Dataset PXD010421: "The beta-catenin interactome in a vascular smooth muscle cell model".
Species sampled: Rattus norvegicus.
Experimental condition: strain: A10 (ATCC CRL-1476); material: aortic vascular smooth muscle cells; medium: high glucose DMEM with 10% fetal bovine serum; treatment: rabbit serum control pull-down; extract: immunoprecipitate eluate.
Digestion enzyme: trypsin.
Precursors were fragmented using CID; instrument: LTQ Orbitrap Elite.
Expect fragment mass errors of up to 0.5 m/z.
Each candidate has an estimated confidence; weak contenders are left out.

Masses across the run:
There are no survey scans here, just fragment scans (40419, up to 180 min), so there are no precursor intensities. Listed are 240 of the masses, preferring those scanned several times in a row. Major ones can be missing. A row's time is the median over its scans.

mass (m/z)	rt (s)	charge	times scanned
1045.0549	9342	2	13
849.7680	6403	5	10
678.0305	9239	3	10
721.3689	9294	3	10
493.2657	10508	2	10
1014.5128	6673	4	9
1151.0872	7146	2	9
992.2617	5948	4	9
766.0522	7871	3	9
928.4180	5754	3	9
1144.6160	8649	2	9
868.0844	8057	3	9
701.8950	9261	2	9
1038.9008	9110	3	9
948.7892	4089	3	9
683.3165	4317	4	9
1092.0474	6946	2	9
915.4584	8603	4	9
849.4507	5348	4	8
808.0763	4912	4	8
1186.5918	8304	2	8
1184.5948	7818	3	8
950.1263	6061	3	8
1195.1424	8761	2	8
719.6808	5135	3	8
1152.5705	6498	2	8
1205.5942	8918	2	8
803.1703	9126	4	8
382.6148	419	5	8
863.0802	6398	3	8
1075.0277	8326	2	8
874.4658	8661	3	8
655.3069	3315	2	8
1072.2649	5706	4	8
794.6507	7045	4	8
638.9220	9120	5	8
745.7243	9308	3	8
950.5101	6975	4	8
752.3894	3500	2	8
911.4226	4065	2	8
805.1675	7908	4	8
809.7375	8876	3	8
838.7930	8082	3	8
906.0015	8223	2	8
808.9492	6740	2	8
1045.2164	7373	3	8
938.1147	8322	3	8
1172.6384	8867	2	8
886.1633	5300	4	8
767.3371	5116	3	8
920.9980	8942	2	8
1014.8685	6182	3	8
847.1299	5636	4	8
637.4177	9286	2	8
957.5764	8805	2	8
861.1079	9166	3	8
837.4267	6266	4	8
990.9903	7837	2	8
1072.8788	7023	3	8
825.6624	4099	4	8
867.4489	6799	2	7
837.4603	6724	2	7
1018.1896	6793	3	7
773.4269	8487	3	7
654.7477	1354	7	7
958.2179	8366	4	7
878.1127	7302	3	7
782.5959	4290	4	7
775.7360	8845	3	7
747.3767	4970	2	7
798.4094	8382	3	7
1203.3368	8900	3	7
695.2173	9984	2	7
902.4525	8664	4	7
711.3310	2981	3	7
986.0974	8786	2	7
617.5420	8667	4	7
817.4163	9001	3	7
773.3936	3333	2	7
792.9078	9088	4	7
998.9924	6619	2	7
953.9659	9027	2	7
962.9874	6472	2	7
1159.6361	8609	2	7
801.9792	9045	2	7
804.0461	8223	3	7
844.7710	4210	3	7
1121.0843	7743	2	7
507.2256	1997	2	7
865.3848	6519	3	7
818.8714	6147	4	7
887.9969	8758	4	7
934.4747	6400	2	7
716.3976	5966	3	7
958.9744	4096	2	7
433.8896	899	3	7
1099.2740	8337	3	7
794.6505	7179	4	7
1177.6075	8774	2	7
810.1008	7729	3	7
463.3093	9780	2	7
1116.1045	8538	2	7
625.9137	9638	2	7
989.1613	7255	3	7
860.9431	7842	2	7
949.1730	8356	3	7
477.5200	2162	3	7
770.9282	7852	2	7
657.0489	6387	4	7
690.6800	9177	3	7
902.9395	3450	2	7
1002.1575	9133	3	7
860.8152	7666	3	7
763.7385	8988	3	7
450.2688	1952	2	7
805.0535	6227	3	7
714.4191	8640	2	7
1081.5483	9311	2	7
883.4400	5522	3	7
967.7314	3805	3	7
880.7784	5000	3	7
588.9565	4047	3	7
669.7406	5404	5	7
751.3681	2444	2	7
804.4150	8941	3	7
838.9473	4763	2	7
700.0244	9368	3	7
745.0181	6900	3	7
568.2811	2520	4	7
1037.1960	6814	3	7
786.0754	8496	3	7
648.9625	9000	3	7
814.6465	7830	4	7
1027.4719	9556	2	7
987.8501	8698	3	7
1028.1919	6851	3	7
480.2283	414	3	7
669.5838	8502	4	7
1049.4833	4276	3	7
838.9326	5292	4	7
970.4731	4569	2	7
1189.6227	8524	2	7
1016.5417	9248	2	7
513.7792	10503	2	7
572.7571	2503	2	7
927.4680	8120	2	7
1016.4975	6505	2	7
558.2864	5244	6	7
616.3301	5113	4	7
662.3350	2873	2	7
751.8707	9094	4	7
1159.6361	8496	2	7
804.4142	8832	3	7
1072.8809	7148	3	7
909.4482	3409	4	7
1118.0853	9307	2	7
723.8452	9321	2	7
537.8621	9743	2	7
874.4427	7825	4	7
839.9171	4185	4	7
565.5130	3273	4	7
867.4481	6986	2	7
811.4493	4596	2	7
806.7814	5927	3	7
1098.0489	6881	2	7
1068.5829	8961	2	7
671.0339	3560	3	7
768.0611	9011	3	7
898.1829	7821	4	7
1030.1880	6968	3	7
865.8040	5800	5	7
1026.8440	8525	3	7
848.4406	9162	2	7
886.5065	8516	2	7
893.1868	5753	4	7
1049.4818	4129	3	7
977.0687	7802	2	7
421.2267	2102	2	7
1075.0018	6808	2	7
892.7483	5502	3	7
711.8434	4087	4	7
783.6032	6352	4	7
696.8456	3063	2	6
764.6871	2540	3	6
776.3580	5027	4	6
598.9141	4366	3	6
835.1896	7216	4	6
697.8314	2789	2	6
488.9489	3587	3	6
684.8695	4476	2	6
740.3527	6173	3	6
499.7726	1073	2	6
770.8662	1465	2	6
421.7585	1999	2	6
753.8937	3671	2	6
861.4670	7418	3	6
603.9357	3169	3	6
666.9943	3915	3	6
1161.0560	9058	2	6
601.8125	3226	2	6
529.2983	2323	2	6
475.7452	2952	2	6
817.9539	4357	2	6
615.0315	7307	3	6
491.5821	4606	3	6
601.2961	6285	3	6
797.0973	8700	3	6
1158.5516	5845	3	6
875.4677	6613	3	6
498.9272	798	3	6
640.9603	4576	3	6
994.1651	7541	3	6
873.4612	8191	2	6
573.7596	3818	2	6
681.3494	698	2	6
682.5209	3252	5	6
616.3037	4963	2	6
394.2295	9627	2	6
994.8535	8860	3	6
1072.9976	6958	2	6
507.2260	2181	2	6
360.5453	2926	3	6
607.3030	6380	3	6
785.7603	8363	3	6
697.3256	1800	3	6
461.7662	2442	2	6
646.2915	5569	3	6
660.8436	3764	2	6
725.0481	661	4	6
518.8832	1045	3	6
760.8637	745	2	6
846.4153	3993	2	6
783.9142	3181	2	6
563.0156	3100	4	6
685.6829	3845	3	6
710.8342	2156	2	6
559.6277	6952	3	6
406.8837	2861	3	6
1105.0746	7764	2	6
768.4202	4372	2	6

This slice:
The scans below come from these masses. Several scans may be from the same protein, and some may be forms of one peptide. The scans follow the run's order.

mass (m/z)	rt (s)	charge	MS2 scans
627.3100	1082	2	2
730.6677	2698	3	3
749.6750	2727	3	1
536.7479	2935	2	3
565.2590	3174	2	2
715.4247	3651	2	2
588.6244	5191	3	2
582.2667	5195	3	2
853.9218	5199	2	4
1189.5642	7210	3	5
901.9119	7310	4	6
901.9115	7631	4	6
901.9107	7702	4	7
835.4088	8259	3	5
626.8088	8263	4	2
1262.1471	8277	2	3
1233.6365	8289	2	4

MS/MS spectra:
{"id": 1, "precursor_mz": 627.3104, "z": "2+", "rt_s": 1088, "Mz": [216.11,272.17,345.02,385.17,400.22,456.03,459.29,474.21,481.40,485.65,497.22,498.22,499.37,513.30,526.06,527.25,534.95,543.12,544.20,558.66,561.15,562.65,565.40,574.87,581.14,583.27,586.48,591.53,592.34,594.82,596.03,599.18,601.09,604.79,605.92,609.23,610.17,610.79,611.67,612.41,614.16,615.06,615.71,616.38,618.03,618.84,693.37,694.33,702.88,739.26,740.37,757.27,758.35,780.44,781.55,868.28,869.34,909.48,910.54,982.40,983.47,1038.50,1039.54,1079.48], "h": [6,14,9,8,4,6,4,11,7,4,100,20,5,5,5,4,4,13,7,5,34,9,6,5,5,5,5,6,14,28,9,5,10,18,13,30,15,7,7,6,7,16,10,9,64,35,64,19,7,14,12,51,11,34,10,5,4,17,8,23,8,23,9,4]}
Leading candidate: SQEESPVPQPR [99%]
From: Tight junction protein 2 (Tjp2, A0ABK0LFN1)
Fragment ions:
m/z 497.22: y4
m/z 618.03: precursor-H2O^2+
m/z 693.37: y6
m/z 757.27: b7
m/z 780.44: y7
m/z 561.15: b5
m/z 1038.50: y9
m/z 982.40: b9
m/z 498.22: y4 M+1
m/z 694.33: y6 M+1
m/z 909.48: y8
m/z 739.26: b7-H2O
m/z 272.17: y2
m/z 543.12: b5-H2O
m/z 758.35: b7 M+1
m/z 474.21: b4
m/z 781.55: y7 M+1
m/z 345.02: b3
m/z 1039.54: y9 M+1
m/z 910.54: y8 M+1
m/z 983.47: b9 M+1
m/z 216.11: b2
m/z 400.22: y3
m/z 1079.48: b10

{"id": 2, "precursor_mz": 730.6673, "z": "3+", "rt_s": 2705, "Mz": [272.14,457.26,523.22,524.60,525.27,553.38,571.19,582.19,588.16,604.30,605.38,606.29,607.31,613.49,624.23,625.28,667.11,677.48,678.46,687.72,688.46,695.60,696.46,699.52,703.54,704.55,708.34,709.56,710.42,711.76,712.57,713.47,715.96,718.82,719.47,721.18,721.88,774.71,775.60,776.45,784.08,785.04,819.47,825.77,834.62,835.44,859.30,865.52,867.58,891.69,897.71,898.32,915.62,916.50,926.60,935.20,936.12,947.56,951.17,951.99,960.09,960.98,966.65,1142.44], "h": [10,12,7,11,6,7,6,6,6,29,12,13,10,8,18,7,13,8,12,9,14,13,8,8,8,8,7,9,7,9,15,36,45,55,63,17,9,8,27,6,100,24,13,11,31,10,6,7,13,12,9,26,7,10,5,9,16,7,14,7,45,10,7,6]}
Leading candidate: SSFSNTPNSGYTQSQFNAPR [99%]
From: Caprin-1 (Caprin1, Q5M9G3)
Fragment ions:
m/z 784.08: y14^2+
m/z 960.09: b18^2+
m/z 834.62: y15^2+
m/z 604.30: y5
m/z 624.23: b6
m/z 819.47: y7
m/z 867.58: b16^2+
m/z 606.29: y10^2+ or b6-H2O
m/z 891.69: y16^2+
m/z 605.38: y5 M+1
m/z 457.26: y4
m/z 678.46: y12^2+
m/z 272.14: y2
m/z 935.20: y17^2+
m/z 677.48: b13-H2O^2+
m/z 625.28: b6 M+1
m/z 947.56: y8
m/z 523.22: b5
m/z 1142.44: b11

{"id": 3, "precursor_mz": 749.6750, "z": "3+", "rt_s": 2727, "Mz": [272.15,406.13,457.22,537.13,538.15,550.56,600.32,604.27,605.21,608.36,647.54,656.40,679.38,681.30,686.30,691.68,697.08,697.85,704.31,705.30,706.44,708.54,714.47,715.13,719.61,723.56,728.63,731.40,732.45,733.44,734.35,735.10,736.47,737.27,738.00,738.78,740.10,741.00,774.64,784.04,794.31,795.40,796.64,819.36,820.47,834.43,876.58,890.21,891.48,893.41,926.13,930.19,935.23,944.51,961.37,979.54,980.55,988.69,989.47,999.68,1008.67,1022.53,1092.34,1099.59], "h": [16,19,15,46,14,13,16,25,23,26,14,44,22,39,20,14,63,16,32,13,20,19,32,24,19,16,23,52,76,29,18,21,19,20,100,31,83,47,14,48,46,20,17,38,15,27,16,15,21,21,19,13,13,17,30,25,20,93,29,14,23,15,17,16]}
Relative to scan 2, this peptide measures about 57.02 Da heavier. The peaks in common include scan 2's y2, y4, y5, y7, y14^2+, y15^2+, y16^2+ and y17^2+. Moved by the same mass, divided by the ion's charge: scan 2's b6 to 681.30, b18^2+ to 988.69.
Leading candidate: [Carbamidomethyl]-SSFSNTPNSGYTQSQFNAPR [65%] or another sequence or form [35%]
From: Caprin-1 (Caprin1, Q5M9G3), if the peptide is right
Fragment ions:
m/z 988.69: b18^2+
m/z 732.45: y6
m/z 784.04: y14^2+
m/z 681.30: b6
m/z 819.36: y7
m/z 961.37: b9-H2O
m/z 733.44: y6 M+1
m/z 834.43: y15^2+
m/z 979.54: b9 or b18-H2O^2+
m/z 604.27: y5
m/z 715.13: b13^2+
m/z 1008.67: y18^2+
m/z 891.48: y16^2+
m/z 600.32: b11^2+
m/z 272.15: y2
m/z 820.47: y7 M+1
m/z 457.22: y4
m/z 935.23: y17^2+

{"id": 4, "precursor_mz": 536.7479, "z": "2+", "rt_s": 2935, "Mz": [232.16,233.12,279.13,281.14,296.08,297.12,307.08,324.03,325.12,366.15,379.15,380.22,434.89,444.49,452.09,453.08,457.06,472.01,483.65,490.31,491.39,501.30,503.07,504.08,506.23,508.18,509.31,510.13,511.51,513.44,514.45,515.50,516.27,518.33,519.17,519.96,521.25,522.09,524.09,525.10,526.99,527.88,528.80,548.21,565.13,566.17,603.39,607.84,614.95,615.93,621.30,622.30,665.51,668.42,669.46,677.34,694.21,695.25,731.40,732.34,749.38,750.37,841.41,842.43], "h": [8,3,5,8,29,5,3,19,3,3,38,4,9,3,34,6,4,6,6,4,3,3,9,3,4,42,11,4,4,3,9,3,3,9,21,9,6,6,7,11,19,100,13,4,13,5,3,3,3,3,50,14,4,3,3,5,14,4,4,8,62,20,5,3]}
Leading candidate: C[Carbamidomethyl]YQLEFGR [99%]
From: Annexin (Anxa7, F7F6D1)
Fragment ions:
m/z 527.88: precursor-H2O^2+
m/z 749.38: y6
m/z 621.30: y5
m/z 508.18: y4
m/z 379.15: y3
m/z 452.09: b3
m/z 296.08: a2
m/z 750.37: y6 M+1
m/z 324.03: b2
m/z 694.21: b5
m/z 622.30: y5 M+1
m/z 565.13: b4
m/z 509.31: y4 M+1
m/z 732.34: y6-NH3
m/z 232.16: y2
m/z 453.08: b3 M+1
m/z 841.41: b6
m/z 566.17: b4 M+1
m/z 695.25: b5 M+1
m/z 731.40: y6-H2O
m/z 380.22: y3 M+1
m/z 548.21: b4-NH3
m/z 842.43: b6 M+1

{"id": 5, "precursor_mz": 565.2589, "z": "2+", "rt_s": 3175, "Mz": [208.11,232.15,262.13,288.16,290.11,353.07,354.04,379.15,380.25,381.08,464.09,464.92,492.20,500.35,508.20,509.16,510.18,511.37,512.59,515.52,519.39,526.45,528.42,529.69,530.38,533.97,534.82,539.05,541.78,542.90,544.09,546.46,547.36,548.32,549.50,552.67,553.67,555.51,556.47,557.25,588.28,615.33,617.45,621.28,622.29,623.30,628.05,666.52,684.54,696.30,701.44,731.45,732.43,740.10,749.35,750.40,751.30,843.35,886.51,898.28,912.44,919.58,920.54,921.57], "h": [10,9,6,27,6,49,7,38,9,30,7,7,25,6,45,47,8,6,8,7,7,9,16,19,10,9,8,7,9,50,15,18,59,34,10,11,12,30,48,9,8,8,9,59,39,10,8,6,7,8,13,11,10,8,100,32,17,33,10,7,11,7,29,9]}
Relative to scan 4, the neutral mass is about 57.02 Da heavier. The peaks in common include that scan's y2, y3, y4, y5 and y6. Moved by the same mass: scan 4's b2 to 381.08, b3 to 509.16, b6 to 898.28.
Leading candidate: [Carbamidomethyl]-C[Carbamidomethyl]YQLEFGR [90%]
From: Annexin (Anxa7, F7F6D1)
Fragment ions:
m/z 749.35: y6
m/z 621.28: y5
m/z 353.07: a2
m/z 556.47: precursor-H2O^2+
m/z 509.16: b3
m/z 508.20: y4
m/z 379.15: y3
m/z 750.40: y6 M+1
m/z 381.08: b2
m/z 492.20: b3-NH3
m/z 912.44: y7
m/z 380.25: y3 M+1
m/z 232.15: y2
m/z 510.18: b3 M+1
m/z 898.28: b6

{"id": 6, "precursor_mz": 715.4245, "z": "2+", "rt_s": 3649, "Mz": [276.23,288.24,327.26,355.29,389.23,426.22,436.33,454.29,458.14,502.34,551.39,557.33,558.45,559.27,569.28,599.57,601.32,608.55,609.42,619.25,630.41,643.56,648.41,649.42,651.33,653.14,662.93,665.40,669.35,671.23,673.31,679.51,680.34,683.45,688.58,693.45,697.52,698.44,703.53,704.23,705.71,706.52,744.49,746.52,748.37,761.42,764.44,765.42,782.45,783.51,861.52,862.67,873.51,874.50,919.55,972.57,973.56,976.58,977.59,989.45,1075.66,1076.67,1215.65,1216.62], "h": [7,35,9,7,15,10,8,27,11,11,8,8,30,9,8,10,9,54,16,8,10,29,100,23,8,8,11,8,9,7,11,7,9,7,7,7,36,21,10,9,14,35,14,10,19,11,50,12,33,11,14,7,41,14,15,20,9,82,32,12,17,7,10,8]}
Leading candidate: SGPIVGGTLPPPPIK [99%]
From: YTH domain-containing family protein (Ythdf1, F7F2Q6)
Fragment ions:
m/z 648.41: y6
m/z 976.58: y10
m/z 764.44: b9-H2O
m/z 706.52: precursor-H2O^2+
m/z 782.45: b9
m/z 977.59: y10 M+1
m/z 643.56: y13^2+
m/z 454.29: b5 or y4
m/z 649.42: y6 M+1
m/z 1075.66: y11
m/z 919.55: y9
m/z 744.49: y7-NH3
m/z 861.52: b10-H2O
m/z 765.42: b9-H2O M+1
m/z 783.51: b9 M+1
m/z 761.42: y7
m/z 426.22: a5
m/z 630.41: y6-H2O
m/z 669.35: b8
m/z 327.26: a4
m/z 436.33: y4-H2O or b5-H2O
m/z 651.33: b8-H2O
m/z 551.39: y5
m/z 1076.67: y11 M+1
m/z 355.29: b4

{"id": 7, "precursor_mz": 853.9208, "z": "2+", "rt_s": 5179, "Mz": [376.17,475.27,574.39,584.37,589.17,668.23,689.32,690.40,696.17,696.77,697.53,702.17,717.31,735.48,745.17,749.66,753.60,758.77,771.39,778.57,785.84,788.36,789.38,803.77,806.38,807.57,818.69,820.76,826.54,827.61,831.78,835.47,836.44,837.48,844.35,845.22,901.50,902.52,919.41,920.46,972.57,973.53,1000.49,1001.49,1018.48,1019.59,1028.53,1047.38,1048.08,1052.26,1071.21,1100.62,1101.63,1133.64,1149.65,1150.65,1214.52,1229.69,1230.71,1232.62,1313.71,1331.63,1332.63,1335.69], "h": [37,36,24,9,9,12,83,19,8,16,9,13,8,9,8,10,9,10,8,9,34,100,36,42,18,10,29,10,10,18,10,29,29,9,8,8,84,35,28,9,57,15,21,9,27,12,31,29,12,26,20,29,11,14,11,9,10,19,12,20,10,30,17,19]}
Leading candidate: GFGTDEQAIVDVVSNR [99%]
From: Annexin (Anxa7, F7F6D1)
Fragment ions:
m/z 788.36: y7
m/z 901.50: y8
m/z 689.32: y6
m/z 972.57: y9
m/z 376.17: y3
m/z 789.38: y7 M+1
m/z 475.27: y4
m/z 902.52: y8 M+1
m/z 1331.63: b13
m/z 1100.62: y10
m/z 919.41: b9
m/z 1018.48: b10
m/z 574.39: y5
m/z 1000.49: b10-H2O
m/z 1232.62: b12
m/z 1229.69: y11
m/z 690.40: y6 M+1
m/z 806.38: b8
m/z 1332.63: b13 M+1
m/z 973.53: y9 M+1
m/z 1133.64: b11
m/z 1019.59: b10 M+1
m/z 1230.71: y11 M+1
m/z 1101.63: y10 M+1
m/z 1313.71: b13-H2O
m/z 807.57: b8 M+1
m/z 1214.52: b12-H2O
m/z 920.46: b9 M+1
m/z 589.17: b6-H2O
m/z 771.39: y7-NH3
m/z 717.31: b7-H2O

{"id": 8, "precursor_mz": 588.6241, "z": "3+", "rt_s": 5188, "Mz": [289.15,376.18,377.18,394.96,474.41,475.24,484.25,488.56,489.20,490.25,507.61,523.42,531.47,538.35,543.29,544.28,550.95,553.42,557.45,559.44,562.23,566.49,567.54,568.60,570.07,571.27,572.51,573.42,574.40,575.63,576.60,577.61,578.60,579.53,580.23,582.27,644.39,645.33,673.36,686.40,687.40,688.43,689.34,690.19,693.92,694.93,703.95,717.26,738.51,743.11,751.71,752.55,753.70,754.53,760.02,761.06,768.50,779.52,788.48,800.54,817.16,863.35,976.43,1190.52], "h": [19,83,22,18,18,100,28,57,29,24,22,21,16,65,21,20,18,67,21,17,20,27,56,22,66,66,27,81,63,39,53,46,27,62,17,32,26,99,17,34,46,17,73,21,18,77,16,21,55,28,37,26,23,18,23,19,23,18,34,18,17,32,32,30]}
Relative to scan 7, the neutral mass is about 57.02 Da heavier. The peaks in common include that scan's y3, y4, y6 and y7. Moved by the same mass: that scan's b8 to 863.35, b9 to 976.43, b11 to 1190.52.
Leading candidate: [Carbamidomethyl]-GFGTDEQAIVDVVSNR [50%] or GFGTD[Carbamidomethyl]EQAIVDVVSNR [5%] or GFGTDE[Carbamidomethyl]QAIVDVVSNR [5%] or another sequence or form [40%]
From: Annexin (Anxa7, F7F6D1), if the peptide is right
Fragment ions (best match):
m/z 475.24: y4
m/z 645.33: b12^2+
m/z 376.18: y3
m/z 694.93: b13^2+
m/z 689.34: y6
m/z 538.35: b10^2+
m/z 488.56: b9^2+
m/z 738.51: b14^2+
m/z 751.71: y14^2+
m/z 788.48: y7
m/z 976.43: b9
m/z 863.35: b8
m/z 1190.52: b11
m/z 377.18: y3 M+1
m/z 690.19: y6 M+1
m/z 289.15: y2
m/z 550.95: y10^2+
m/z 394.96: y7^2+

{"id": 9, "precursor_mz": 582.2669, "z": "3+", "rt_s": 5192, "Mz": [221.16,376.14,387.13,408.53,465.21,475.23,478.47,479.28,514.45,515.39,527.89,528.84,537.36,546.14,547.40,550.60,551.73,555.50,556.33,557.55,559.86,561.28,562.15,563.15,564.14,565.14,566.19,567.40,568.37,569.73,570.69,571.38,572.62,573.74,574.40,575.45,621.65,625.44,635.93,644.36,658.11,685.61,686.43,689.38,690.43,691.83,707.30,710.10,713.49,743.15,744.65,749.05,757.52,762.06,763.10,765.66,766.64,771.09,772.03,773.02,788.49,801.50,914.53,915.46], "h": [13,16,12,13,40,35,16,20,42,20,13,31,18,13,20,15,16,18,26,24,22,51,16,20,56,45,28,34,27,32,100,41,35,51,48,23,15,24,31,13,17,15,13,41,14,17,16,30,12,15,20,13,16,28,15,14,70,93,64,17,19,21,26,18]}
Against scan 7, this peptide measures about 37.95 Da heavier. Shared peaks include scan 7's y3, y4, y5, y6 and y7.
Leading candidate: GFGTDEQAIVDVVSNR with a calcium ion in place of two protons (+37.947 Da) (unlocalised) [90%]
From: Annexin (Anxa7, F7F6D1)
Fragment ions:
m/z 771.09: y14^2+
m/z 574.40: y5
m/z 689.38: y6
m/z 475.23: y4
m/z 528.84: b10^2+
m/z 635.93: b12^2+
m/z 556.33: y5-H2O
m/z 575.45: y5 M+1
m/z 479.28: b9^2+
m/z 788.49: y7
m/z 691.83: y12^2+
m/z 376.14: y3
m/z 685.61: b13^2+
m/z 690.43: y6 M+1

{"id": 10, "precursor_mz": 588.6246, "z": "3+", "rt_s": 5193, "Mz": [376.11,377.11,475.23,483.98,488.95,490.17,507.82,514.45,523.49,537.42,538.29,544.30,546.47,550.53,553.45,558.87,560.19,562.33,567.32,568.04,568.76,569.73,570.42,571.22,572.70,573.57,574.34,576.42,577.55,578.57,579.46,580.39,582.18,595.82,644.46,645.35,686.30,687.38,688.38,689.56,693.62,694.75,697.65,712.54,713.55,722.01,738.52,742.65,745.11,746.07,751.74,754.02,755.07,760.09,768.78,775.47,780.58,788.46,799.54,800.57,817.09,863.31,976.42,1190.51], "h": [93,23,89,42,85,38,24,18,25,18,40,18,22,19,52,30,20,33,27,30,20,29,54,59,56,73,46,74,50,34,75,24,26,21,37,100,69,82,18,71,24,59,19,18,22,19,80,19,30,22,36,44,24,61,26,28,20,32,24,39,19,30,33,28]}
Leading candidate: [Carbamidomethyl]-GFGTDEQAIVDVVSNR [45%] or GFGTD[Carbamidomethyl]EQAIVDVVSNR [15%] or GFGTDE[Carbamidomethyl]QAIVDVVSNR [15%] or another sequence or form [25%]
From: Annexin (Anxa7, F7F6D1), if the peptide is right
Fragment ions (best match):
m/z 645.35: b12^2+
m/z 376.11: y3
m/z 475.23: y4
m/z 488.95: b9^2+
m/z 738.52: b14^2+
m/z 689.56: y6
m/z 694.75: b13^2+
m/z 538.29: b10^2+
m/z 751.74: y14^2+
m/z 976.42: b9
m/z 788.46: y7
m/z 863.31: b8
m/z 1190.51: b11
m/z 377.11: y3 M+1
m/z 595.82: b11^2+

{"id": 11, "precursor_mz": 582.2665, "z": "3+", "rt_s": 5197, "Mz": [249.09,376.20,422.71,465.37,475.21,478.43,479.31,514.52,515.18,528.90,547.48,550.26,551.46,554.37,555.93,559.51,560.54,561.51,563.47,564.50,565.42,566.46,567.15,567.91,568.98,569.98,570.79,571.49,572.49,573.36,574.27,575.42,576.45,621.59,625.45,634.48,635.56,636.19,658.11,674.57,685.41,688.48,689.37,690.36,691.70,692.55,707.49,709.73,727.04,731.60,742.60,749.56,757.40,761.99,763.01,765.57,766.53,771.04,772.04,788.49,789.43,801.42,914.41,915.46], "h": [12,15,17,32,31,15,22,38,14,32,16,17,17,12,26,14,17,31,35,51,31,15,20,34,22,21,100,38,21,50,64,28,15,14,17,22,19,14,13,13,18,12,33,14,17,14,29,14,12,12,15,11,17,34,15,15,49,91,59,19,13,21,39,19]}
Same precursor as scan 9 and at about the same time. Recurring here: that scan's b13^2+, y3, y4, y5, y6, y7, y12^2+ and y14^2+.
Leading candidate: GFGTDEQAIVDVVSNR + a calcium ion in place of two protons (+37.947 Da) (site open) [90%]
From: Annexin (Anxa7, F7F6D1)
Fragment ions:
m/z 771.04: y14^2+
m/z 574.27: y5
m/z 689.37: y6
m/z 528.90: b10^2+
m/z 475.21: y4
m/z 575.42: y5 M+1
m/z 479.31: b9^2+
m/z 634.48: y11^2+
m/z 788.49: y7
m/z 685.41: b13^2+
m/z 422.71: b8^2+
m/z 691.70: y12^2+
m/z 376.20: y3
m/z 742.60: y13^2+
m/z 690.36: y6 M+1
m/z 789.43: y7 M+1

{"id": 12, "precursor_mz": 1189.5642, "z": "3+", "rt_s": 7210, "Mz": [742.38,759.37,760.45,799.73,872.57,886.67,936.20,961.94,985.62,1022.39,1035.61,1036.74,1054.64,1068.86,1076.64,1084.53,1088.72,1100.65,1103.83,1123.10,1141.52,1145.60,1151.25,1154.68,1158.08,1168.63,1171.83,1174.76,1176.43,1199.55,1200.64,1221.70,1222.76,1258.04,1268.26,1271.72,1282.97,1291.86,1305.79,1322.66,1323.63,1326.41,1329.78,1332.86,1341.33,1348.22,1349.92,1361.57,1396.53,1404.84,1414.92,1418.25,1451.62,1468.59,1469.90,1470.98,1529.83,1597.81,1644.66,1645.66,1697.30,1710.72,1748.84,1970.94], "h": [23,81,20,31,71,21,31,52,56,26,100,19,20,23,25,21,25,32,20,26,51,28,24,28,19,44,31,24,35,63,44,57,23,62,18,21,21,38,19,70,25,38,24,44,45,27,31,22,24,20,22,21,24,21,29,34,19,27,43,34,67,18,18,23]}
Leading candidate: TPEVTC[Carbamidomethyl]VVVDVSQDDPEVQFTWYINNEQVR [99%]
Fragment ions:
m/z 1035.61: y8
m/z 759.37: y6
m/z 872.57: y7
m/z 1322.66: y10
m/z 1199.55: b11
m/z 1221.70: y9
m/z 985.62: b9 or b18^2+
m/z 961.94: y15^2+
m/z 1141.52: y18^2+
m/z 1341.33: y22^2+
m/z 1200.64: b11 M+1
m/z 1644.66: b15
m/z 1291.86: y21^2+
m/z 1645.66: b15 M+1
m/z 1100.65: b10
m/z 936.20: b17^2+
m/z 799.73: y12^2+
m/z 1469.90: y11
m/z 1348.22: b23^2+
m/z 1597.81: y12
m/z 1123.10: b20^2+
m/z 1323.63: y10 M+1
m/z 1222.76: y9 M+1
m/z 742.38: y6-NH3
m/z 1414.92: b13
m/z 886.67: b8
m/z 1404.84: b24^2+
m/z 760.45: y6 M+1
m/z 1529.83: b14
m/z 1305.79: y10-NH3
m/z 1036.74: y8 M+1

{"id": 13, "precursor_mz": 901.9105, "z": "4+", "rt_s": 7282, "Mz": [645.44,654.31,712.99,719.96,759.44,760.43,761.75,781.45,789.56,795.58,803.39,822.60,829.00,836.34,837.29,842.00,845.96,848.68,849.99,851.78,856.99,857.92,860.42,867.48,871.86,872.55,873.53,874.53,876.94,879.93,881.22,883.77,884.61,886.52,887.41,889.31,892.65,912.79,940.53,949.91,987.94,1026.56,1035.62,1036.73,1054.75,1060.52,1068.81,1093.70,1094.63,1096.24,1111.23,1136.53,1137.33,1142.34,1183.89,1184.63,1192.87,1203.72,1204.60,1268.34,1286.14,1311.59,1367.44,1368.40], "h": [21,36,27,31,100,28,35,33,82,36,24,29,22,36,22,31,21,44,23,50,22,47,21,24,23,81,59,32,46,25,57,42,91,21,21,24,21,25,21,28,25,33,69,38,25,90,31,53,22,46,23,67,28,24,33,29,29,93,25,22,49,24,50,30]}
Leading candidate: TPEVTC[Carbamidomethyl]VVVDVSQDDPEVQFTWYINNEQVR, carrying a calcium ion in place of two protons (+37.947 Da) at an undetermined site [40%] or another sequence or form [60%]
Fragment ions:
m/z 759.44: y6
m/z 1203.72: y19^2+
m/z 872.55: y7
m/z 1035.62: y8
m/z 873.53: y7 M+1
m/z 1367.44: b23^2+
m/z 1096.24: y17^2+
m/z 1036.73: y8 M+1
m/z 1068.81: b19^2+
m/z 842.00: b15^2+
m/z 1192.87: b21^2+
m/z 760.43: y6 M+1
m/z 1142.34: b20^2+
m/z 645.44: y5
m/z 886.52: b8

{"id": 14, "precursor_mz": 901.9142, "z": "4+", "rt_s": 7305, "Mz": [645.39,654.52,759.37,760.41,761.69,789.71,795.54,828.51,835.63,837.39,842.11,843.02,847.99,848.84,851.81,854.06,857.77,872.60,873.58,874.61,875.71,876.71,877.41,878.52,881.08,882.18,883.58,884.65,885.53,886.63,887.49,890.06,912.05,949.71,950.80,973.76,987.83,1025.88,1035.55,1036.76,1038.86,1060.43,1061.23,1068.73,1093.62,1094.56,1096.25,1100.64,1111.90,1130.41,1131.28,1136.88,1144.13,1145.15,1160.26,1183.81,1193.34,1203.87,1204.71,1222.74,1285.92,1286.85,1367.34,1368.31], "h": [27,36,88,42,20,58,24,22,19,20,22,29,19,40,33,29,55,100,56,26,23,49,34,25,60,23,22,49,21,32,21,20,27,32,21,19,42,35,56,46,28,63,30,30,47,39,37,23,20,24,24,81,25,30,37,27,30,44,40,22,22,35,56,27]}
Leading candidate: TPEVTC[Carbamidomethyl]VVVDVSQDDPEVQFTWYINNEQVR, carrying a potassium ion in place of a proton (+37.956 Da) at an undetermined site [40%] or another sequence or form [60%]
Fragment ions:
m/z 872.60: y7
m/z 759.37: y6
m/z 873.58: y7 M+1
m/z 1035.55: y8
m/z 1367.34: b23^2+
m/z 1203.87: y19^2+
m/z 760.41: y6 M+1
m/z 1096.25: y17^2+
m/z 1160.26: y18^2+
m/z 1286.85: b12
m/z 886.63: b8
m/z 1068.73: b19^2+
m/z 1038.86: y16^2+
m/z 1183.81: b21-H2O^2+
m/z 645.39: y5
m/z 1100.64: b10
m/z 1285.92: b22^2+
m/z 887.49: b8 M+1

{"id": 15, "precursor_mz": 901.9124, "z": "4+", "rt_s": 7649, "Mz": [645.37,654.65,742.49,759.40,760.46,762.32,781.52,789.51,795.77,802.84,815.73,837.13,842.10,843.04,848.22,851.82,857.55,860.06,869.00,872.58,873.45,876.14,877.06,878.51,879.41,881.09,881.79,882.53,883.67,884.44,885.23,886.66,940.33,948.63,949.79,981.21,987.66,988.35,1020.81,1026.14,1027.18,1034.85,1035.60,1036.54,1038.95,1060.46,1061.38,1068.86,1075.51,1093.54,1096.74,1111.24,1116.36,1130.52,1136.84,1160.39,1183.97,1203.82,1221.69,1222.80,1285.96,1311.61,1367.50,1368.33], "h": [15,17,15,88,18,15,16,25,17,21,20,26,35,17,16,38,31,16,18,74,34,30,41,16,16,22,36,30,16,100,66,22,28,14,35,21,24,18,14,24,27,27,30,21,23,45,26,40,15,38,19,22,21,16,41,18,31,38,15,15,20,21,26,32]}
Leading candidate: TPEVTC[Carbamidomethyl]VVVDVSQDDPEVQFTWYINNEQVR + a calcium ion in place of two protons (+37.947 Da) (site open) [40%] or another sequence or form [60%]
Fragment ions:
m/z 759.40: y6
m/z 872.58: y7
m/z 1068.86: b19^2+
m/z 1203.82: y19^2+
m/z 842.10: b15^2+
m/z 873.45: y7 M+1
m/z 1035.60: y8
m/z 1367.50: b23^2+
m/z 886.66: b8
m/z 1036.54: y8 M+1
m/z 1285.96: b22^2+
m/z 760.46: y6 M+1
m/z 1160.39: y18^2+
m/z 1221.69: y9
m/z 645.37: y5

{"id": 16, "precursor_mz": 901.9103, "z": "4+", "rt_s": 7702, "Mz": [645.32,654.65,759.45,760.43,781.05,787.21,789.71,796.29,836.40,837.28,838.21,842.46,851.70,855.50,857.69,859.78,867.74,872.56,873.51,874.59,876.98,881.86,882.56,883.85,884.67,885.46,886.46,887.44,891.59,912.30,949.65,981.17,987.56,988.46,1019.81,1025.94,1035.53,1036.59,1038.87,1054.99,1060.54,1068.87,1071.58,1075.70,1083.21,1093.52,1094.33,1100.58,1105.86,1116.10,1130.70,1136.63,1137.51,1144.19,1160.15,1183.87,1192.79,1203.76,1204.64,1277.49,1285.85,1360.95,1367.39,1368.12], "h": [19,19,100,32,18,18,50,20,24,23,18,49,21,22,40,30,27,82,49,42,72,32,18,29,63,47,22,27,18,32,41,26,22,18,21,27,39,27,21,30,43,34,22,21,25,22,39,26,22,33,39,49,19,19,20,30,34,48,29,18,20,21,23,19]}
Leading candidate: not identified

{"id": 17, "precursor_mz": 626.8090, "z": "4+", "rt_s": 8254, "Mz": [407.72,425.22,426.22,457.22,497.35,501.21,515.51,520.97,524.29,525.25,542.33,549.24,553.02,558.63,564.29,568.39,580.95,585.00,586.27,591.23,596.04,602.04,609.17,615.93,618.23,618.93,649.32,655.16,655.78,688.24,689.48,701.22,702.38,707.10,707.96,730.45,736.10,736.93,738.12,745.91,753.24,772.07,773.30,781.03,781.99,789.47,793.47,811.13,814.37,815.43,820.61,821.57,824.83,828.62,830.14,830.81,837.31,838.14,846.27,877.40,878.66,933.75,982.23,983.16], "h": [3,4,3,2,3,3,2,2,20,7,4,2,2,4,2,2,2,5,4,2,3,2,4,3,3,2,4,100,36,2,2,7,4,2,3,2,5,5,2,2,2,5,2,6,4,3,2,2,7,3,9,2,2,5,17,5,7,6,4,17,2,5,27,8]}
Leading candidate: QGLSGVPILSEEELSLLDEFYK with a potassium ion in place of a proton (+37.956 Da); the site is not settled [40%] or another sequence or form [60%]
From: Caprin-1 (Caprin1, Q5M9G3), if the peptide is right
Fragment ions:
m/z 982.23: y16^2+
m/z 524.29: b6-H2O
m/z 877.40: y14^2+
m/z 820.61: y13^2+
m/z 701.22: y5
m/z 814.37: y6
m/z 702.38: y5 M+1
m/z 425.22: b5-H2O
m/z 542.33: b6
m/z 586.27: y4
m/z 815.43: y6 M+1
m/z 457.22: y3

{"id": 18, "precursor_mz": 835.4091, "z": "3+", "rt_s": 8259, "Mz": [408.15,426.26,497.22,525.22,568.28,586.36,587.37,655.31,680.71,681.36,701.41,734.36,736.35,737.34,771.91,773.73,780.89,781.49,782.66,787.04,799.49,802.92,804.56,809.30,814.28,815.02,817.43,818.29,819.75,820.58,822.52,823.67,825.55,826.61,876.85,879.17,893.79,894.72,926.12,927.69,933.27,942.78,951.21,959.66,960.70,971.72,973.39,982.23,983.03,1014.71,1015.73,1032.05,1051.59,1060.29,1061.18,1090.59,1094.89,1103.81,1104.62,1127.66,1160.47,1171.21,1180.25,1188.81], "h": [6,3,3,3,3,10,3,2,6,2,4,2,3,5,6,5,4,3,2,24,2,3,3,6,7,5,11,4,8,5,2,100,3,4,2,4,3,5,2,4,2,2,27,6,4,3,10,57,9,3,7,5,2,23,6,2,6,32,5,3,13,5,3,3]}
Leading candidate: QGLSGVPILSEEELSLLDEFYK, carrying a calcium ion in place of two protons (+37.947 Da) at an undetermined site [90%]
From: Caprin-1 (Caprin1, Q5M9G3)
Fragment ions:
m/z 982.23: y16^2+
m/z 1103.81: y19^2+
m/z 951.21: b18-H2O^2+
m/z 1060.29: y18^2+
m/z 1160.47: y20^2+
m/z 586.36: y4
m/z 973.39: y16-H2O^2+ or y16-NH3^2+
m/z 814.28: y6
m/z 701.41: y5
m/z 568.28: y4-H2O
m/z 1127.66: y9
m/z 587.37: y4 M+1

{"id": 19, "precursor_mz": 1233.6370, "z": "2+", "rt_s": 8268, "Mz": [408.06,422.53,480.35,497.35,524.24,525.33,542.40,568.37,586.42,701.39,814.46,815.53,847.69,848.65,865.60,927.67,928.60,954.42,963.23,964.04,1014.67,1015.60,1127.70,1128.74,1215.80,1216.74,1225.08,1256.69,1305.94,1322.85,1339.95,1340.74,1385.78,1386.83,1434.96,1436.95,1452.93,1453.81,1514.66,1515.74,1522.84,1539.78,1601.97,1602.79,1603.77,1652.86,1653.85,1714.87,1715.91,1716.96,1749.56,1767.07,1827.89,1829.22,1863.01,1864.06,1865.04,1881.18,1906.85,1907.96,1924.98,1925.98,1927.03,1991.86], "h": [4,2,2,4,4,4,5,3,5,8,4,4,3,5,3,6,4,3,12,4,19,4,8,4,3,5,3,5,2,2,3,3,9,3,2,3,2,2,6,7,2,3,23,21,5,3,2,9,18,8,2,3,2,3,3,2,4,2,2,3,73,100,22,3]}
Compared with scan 18, the neutral mass is about 37.95 Da lighter. The peaks in common include that scan's y4, y5, y6 and y9. Moved by the same mass, divided by the ion's charge: scan 18's y16^2+ to 963.23.
Leading candidate: QGLSGVPILSEEELSLLDEFYK [99%]
From: Caprin-1 (Caprin1, Q5M9G3)
Fragment ions:
m/z 1925.98: y16 M+1
m/z 1924.98: y16
m/z 1601.97: y13
m/z 1602.79: y13 M+1
m/z 1014.67: y8
m/z 963.23: y16^2+
m/z 1385.78: y11
m/z 1714.87: y14
m/z 701.39: y5
m/z 1127.70: y9
m/z 927.67: y7
m/z 1256.69: y10
m/z 586.42: y4
m/z 542.40: b6
m/z 848.65: b9-NH3
m/z 814.46: y6
m/z 525.33: b6-NH3
m/z 524.24: b6-H2O
m/z 1015.60: y8 M+1
m/z 1128.74: y9 M+1
m/z 928.60: y7 M+1
m/z 1907.96: y16-NH3
m/z 1652.86: b16
m/z 1539.78: b15
m/z 865.60: b9
m/z 1863.01: b18-H2O
m/z 1386.83: y11 M+1
m/z 847.69: b9-H2O
m/z 568.37: y4-H2O
m/z 1434.96: b14-H2O
m/z 1827.89: y15
m/z 1453.81: b14 M+1
m/z 1322.85: b13-NH3
m/z 1653.85: b16 M+1
m/z 1522.84: b15-NH3
m/z 1881.18: b18
m/z 1452.93: b14

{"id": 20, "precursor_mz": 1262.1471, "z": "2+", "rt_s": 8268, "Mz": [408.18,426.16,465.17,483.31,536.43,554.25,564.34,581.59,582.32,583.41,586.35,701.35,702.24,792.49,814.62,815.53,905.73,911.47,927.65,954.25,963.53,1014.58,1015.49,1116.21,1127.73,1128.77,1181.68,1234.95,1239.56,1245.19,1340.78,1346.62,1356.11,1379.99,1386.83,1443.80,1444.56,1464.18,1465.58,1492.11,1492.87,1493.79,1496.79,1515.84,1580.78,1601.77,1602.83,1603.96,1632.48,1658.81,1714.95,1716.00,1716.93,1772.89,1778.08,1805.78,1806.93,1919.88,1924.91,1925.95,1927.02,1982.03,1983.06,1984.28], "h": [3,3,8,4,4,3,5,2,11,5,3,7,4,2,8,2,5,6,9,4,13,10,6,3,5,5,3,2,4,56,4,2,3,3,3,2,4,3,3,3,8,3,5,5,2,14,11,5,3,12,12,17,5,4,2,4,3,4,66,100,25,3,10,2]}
Leading candidate: [Carbamidomethyl]-QGLSGVPILSEEELSLLDEFYK [35%] or another sequence or form [65%]
From: Caprin-1 (Caprin1, Q5M9G3), if the peptide is right
Fragment ions:
m/z 1924.91: y16
m/z 1601.77: y13
m/z 1714.95: y14
m/z 1602.83: y13 M+1
m/z 582.32: b6-NH3
m/z 1014.58: y8
m/z 927.65: y7
m/z 1492.87: b14-NH3
m/z 814.62: y6
m/z 701.35: y5
m/z 1015.49: y8 M+1
m/z 1127.73: y9
m/z 1496.79: y12-H2O
m/z 583.41: b6-NH3 M+1
m/z 1128.77: y9 M+1
m/z 483.31: b5-NH3
m/z 1493.79: b14-NH3 M+1
m/z 586.35: y4
m/z 426.16: b4-NH3
m/z 792.49: b8-NH3
m/z 815.53: y6 M+1

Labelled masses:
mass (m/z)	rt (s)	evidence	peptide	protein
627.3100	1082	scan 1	SQEESPVPQPR	Tjp2
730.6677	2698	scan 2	SSFSNTPNSGYTQSQFNAPR	Caprin1
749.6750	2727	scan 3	[Carbamidomethyl]-SSFSNTPNSGYTQSQFNAPR (uncertain)	Caprin1, if the peptide is right
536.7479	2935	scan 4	C[Carbamidomethyl]YQLEFGR	Anxa7
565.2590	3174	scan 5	[Carbamidomethyl]-C[Carbamidomethyl]YQLEFGR	Anxa7
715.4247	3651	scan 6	SGPIVGGTLPPPPIK	Ythdf1
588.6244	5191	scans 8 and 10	[Carbamidomethyl]-GFGTDEQAIVDVVSNR (uncertain)	Anxa7, if the peptide is right
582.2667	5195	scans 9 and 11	GFGTDEQAIVDVVSNR plus a calcium ion in place of two protons (+37.947 Da), site not determined	Anxa7
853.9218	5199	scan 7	GFGTDEQAIVDVVSNR	Anxa7
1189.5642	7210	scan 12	TPEVTC[Carbamidomethyl]VVVDVSQDDPEVQFTWYINNEQVR	-
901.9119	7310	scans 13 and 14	TPEVTC[Carbamidomethyl]VVVDVSQDDPEVQFTWYINNEQVR + a potassium ion in place of a proton (+37.956 Da) (site open) (only a guess)	-
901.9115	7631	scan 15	TPEVTC[Carbamidomethyl]VVVDVSQDDPEVQFTWYINNEQVR and a calcium ion in place of two protons (+37.947 Da), position not fixed by the fragments (only a guess)	-
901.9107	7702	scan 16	not assigned	-
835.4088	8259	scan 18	QGLSGVPILSEEELSLLDEFYK + a calcium ion in place of two protons (+37.947 Da) (site open)	Caprin1
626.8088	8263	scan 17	QGLSGVPILSEEELSLLDEFYK, carrying a potassium ion in place of a proton (+37.956 Da) at an undetermined site (only a guess)	Caprin1, if the peptide is right
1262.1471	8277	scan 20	[Carbamidomethyl]-QGLSGVPILSEEELSLLDEFYK (only a guess)	Caprin1, if the peptide is right
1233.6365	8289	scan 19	QGLSGVPILSEEELSLLDEFYK	Caprin1

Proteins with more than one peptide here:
- Scans 2, 18 and 19: 2 peptides of Caprin-1 (Caprin1, Q5M9G3). These scans cover residues 168-189 and 639-658 of its 707 residues. Scans 3, 17 and 20 may belong here too.
- Scans 4, 5, 7, 9 and 11: 2 peptides of Annexin (Anxa7, F7F6D1). These scans cover residues 209-224 and 307-314 of its 497 residues. Scans 8 and 10 may belong here too.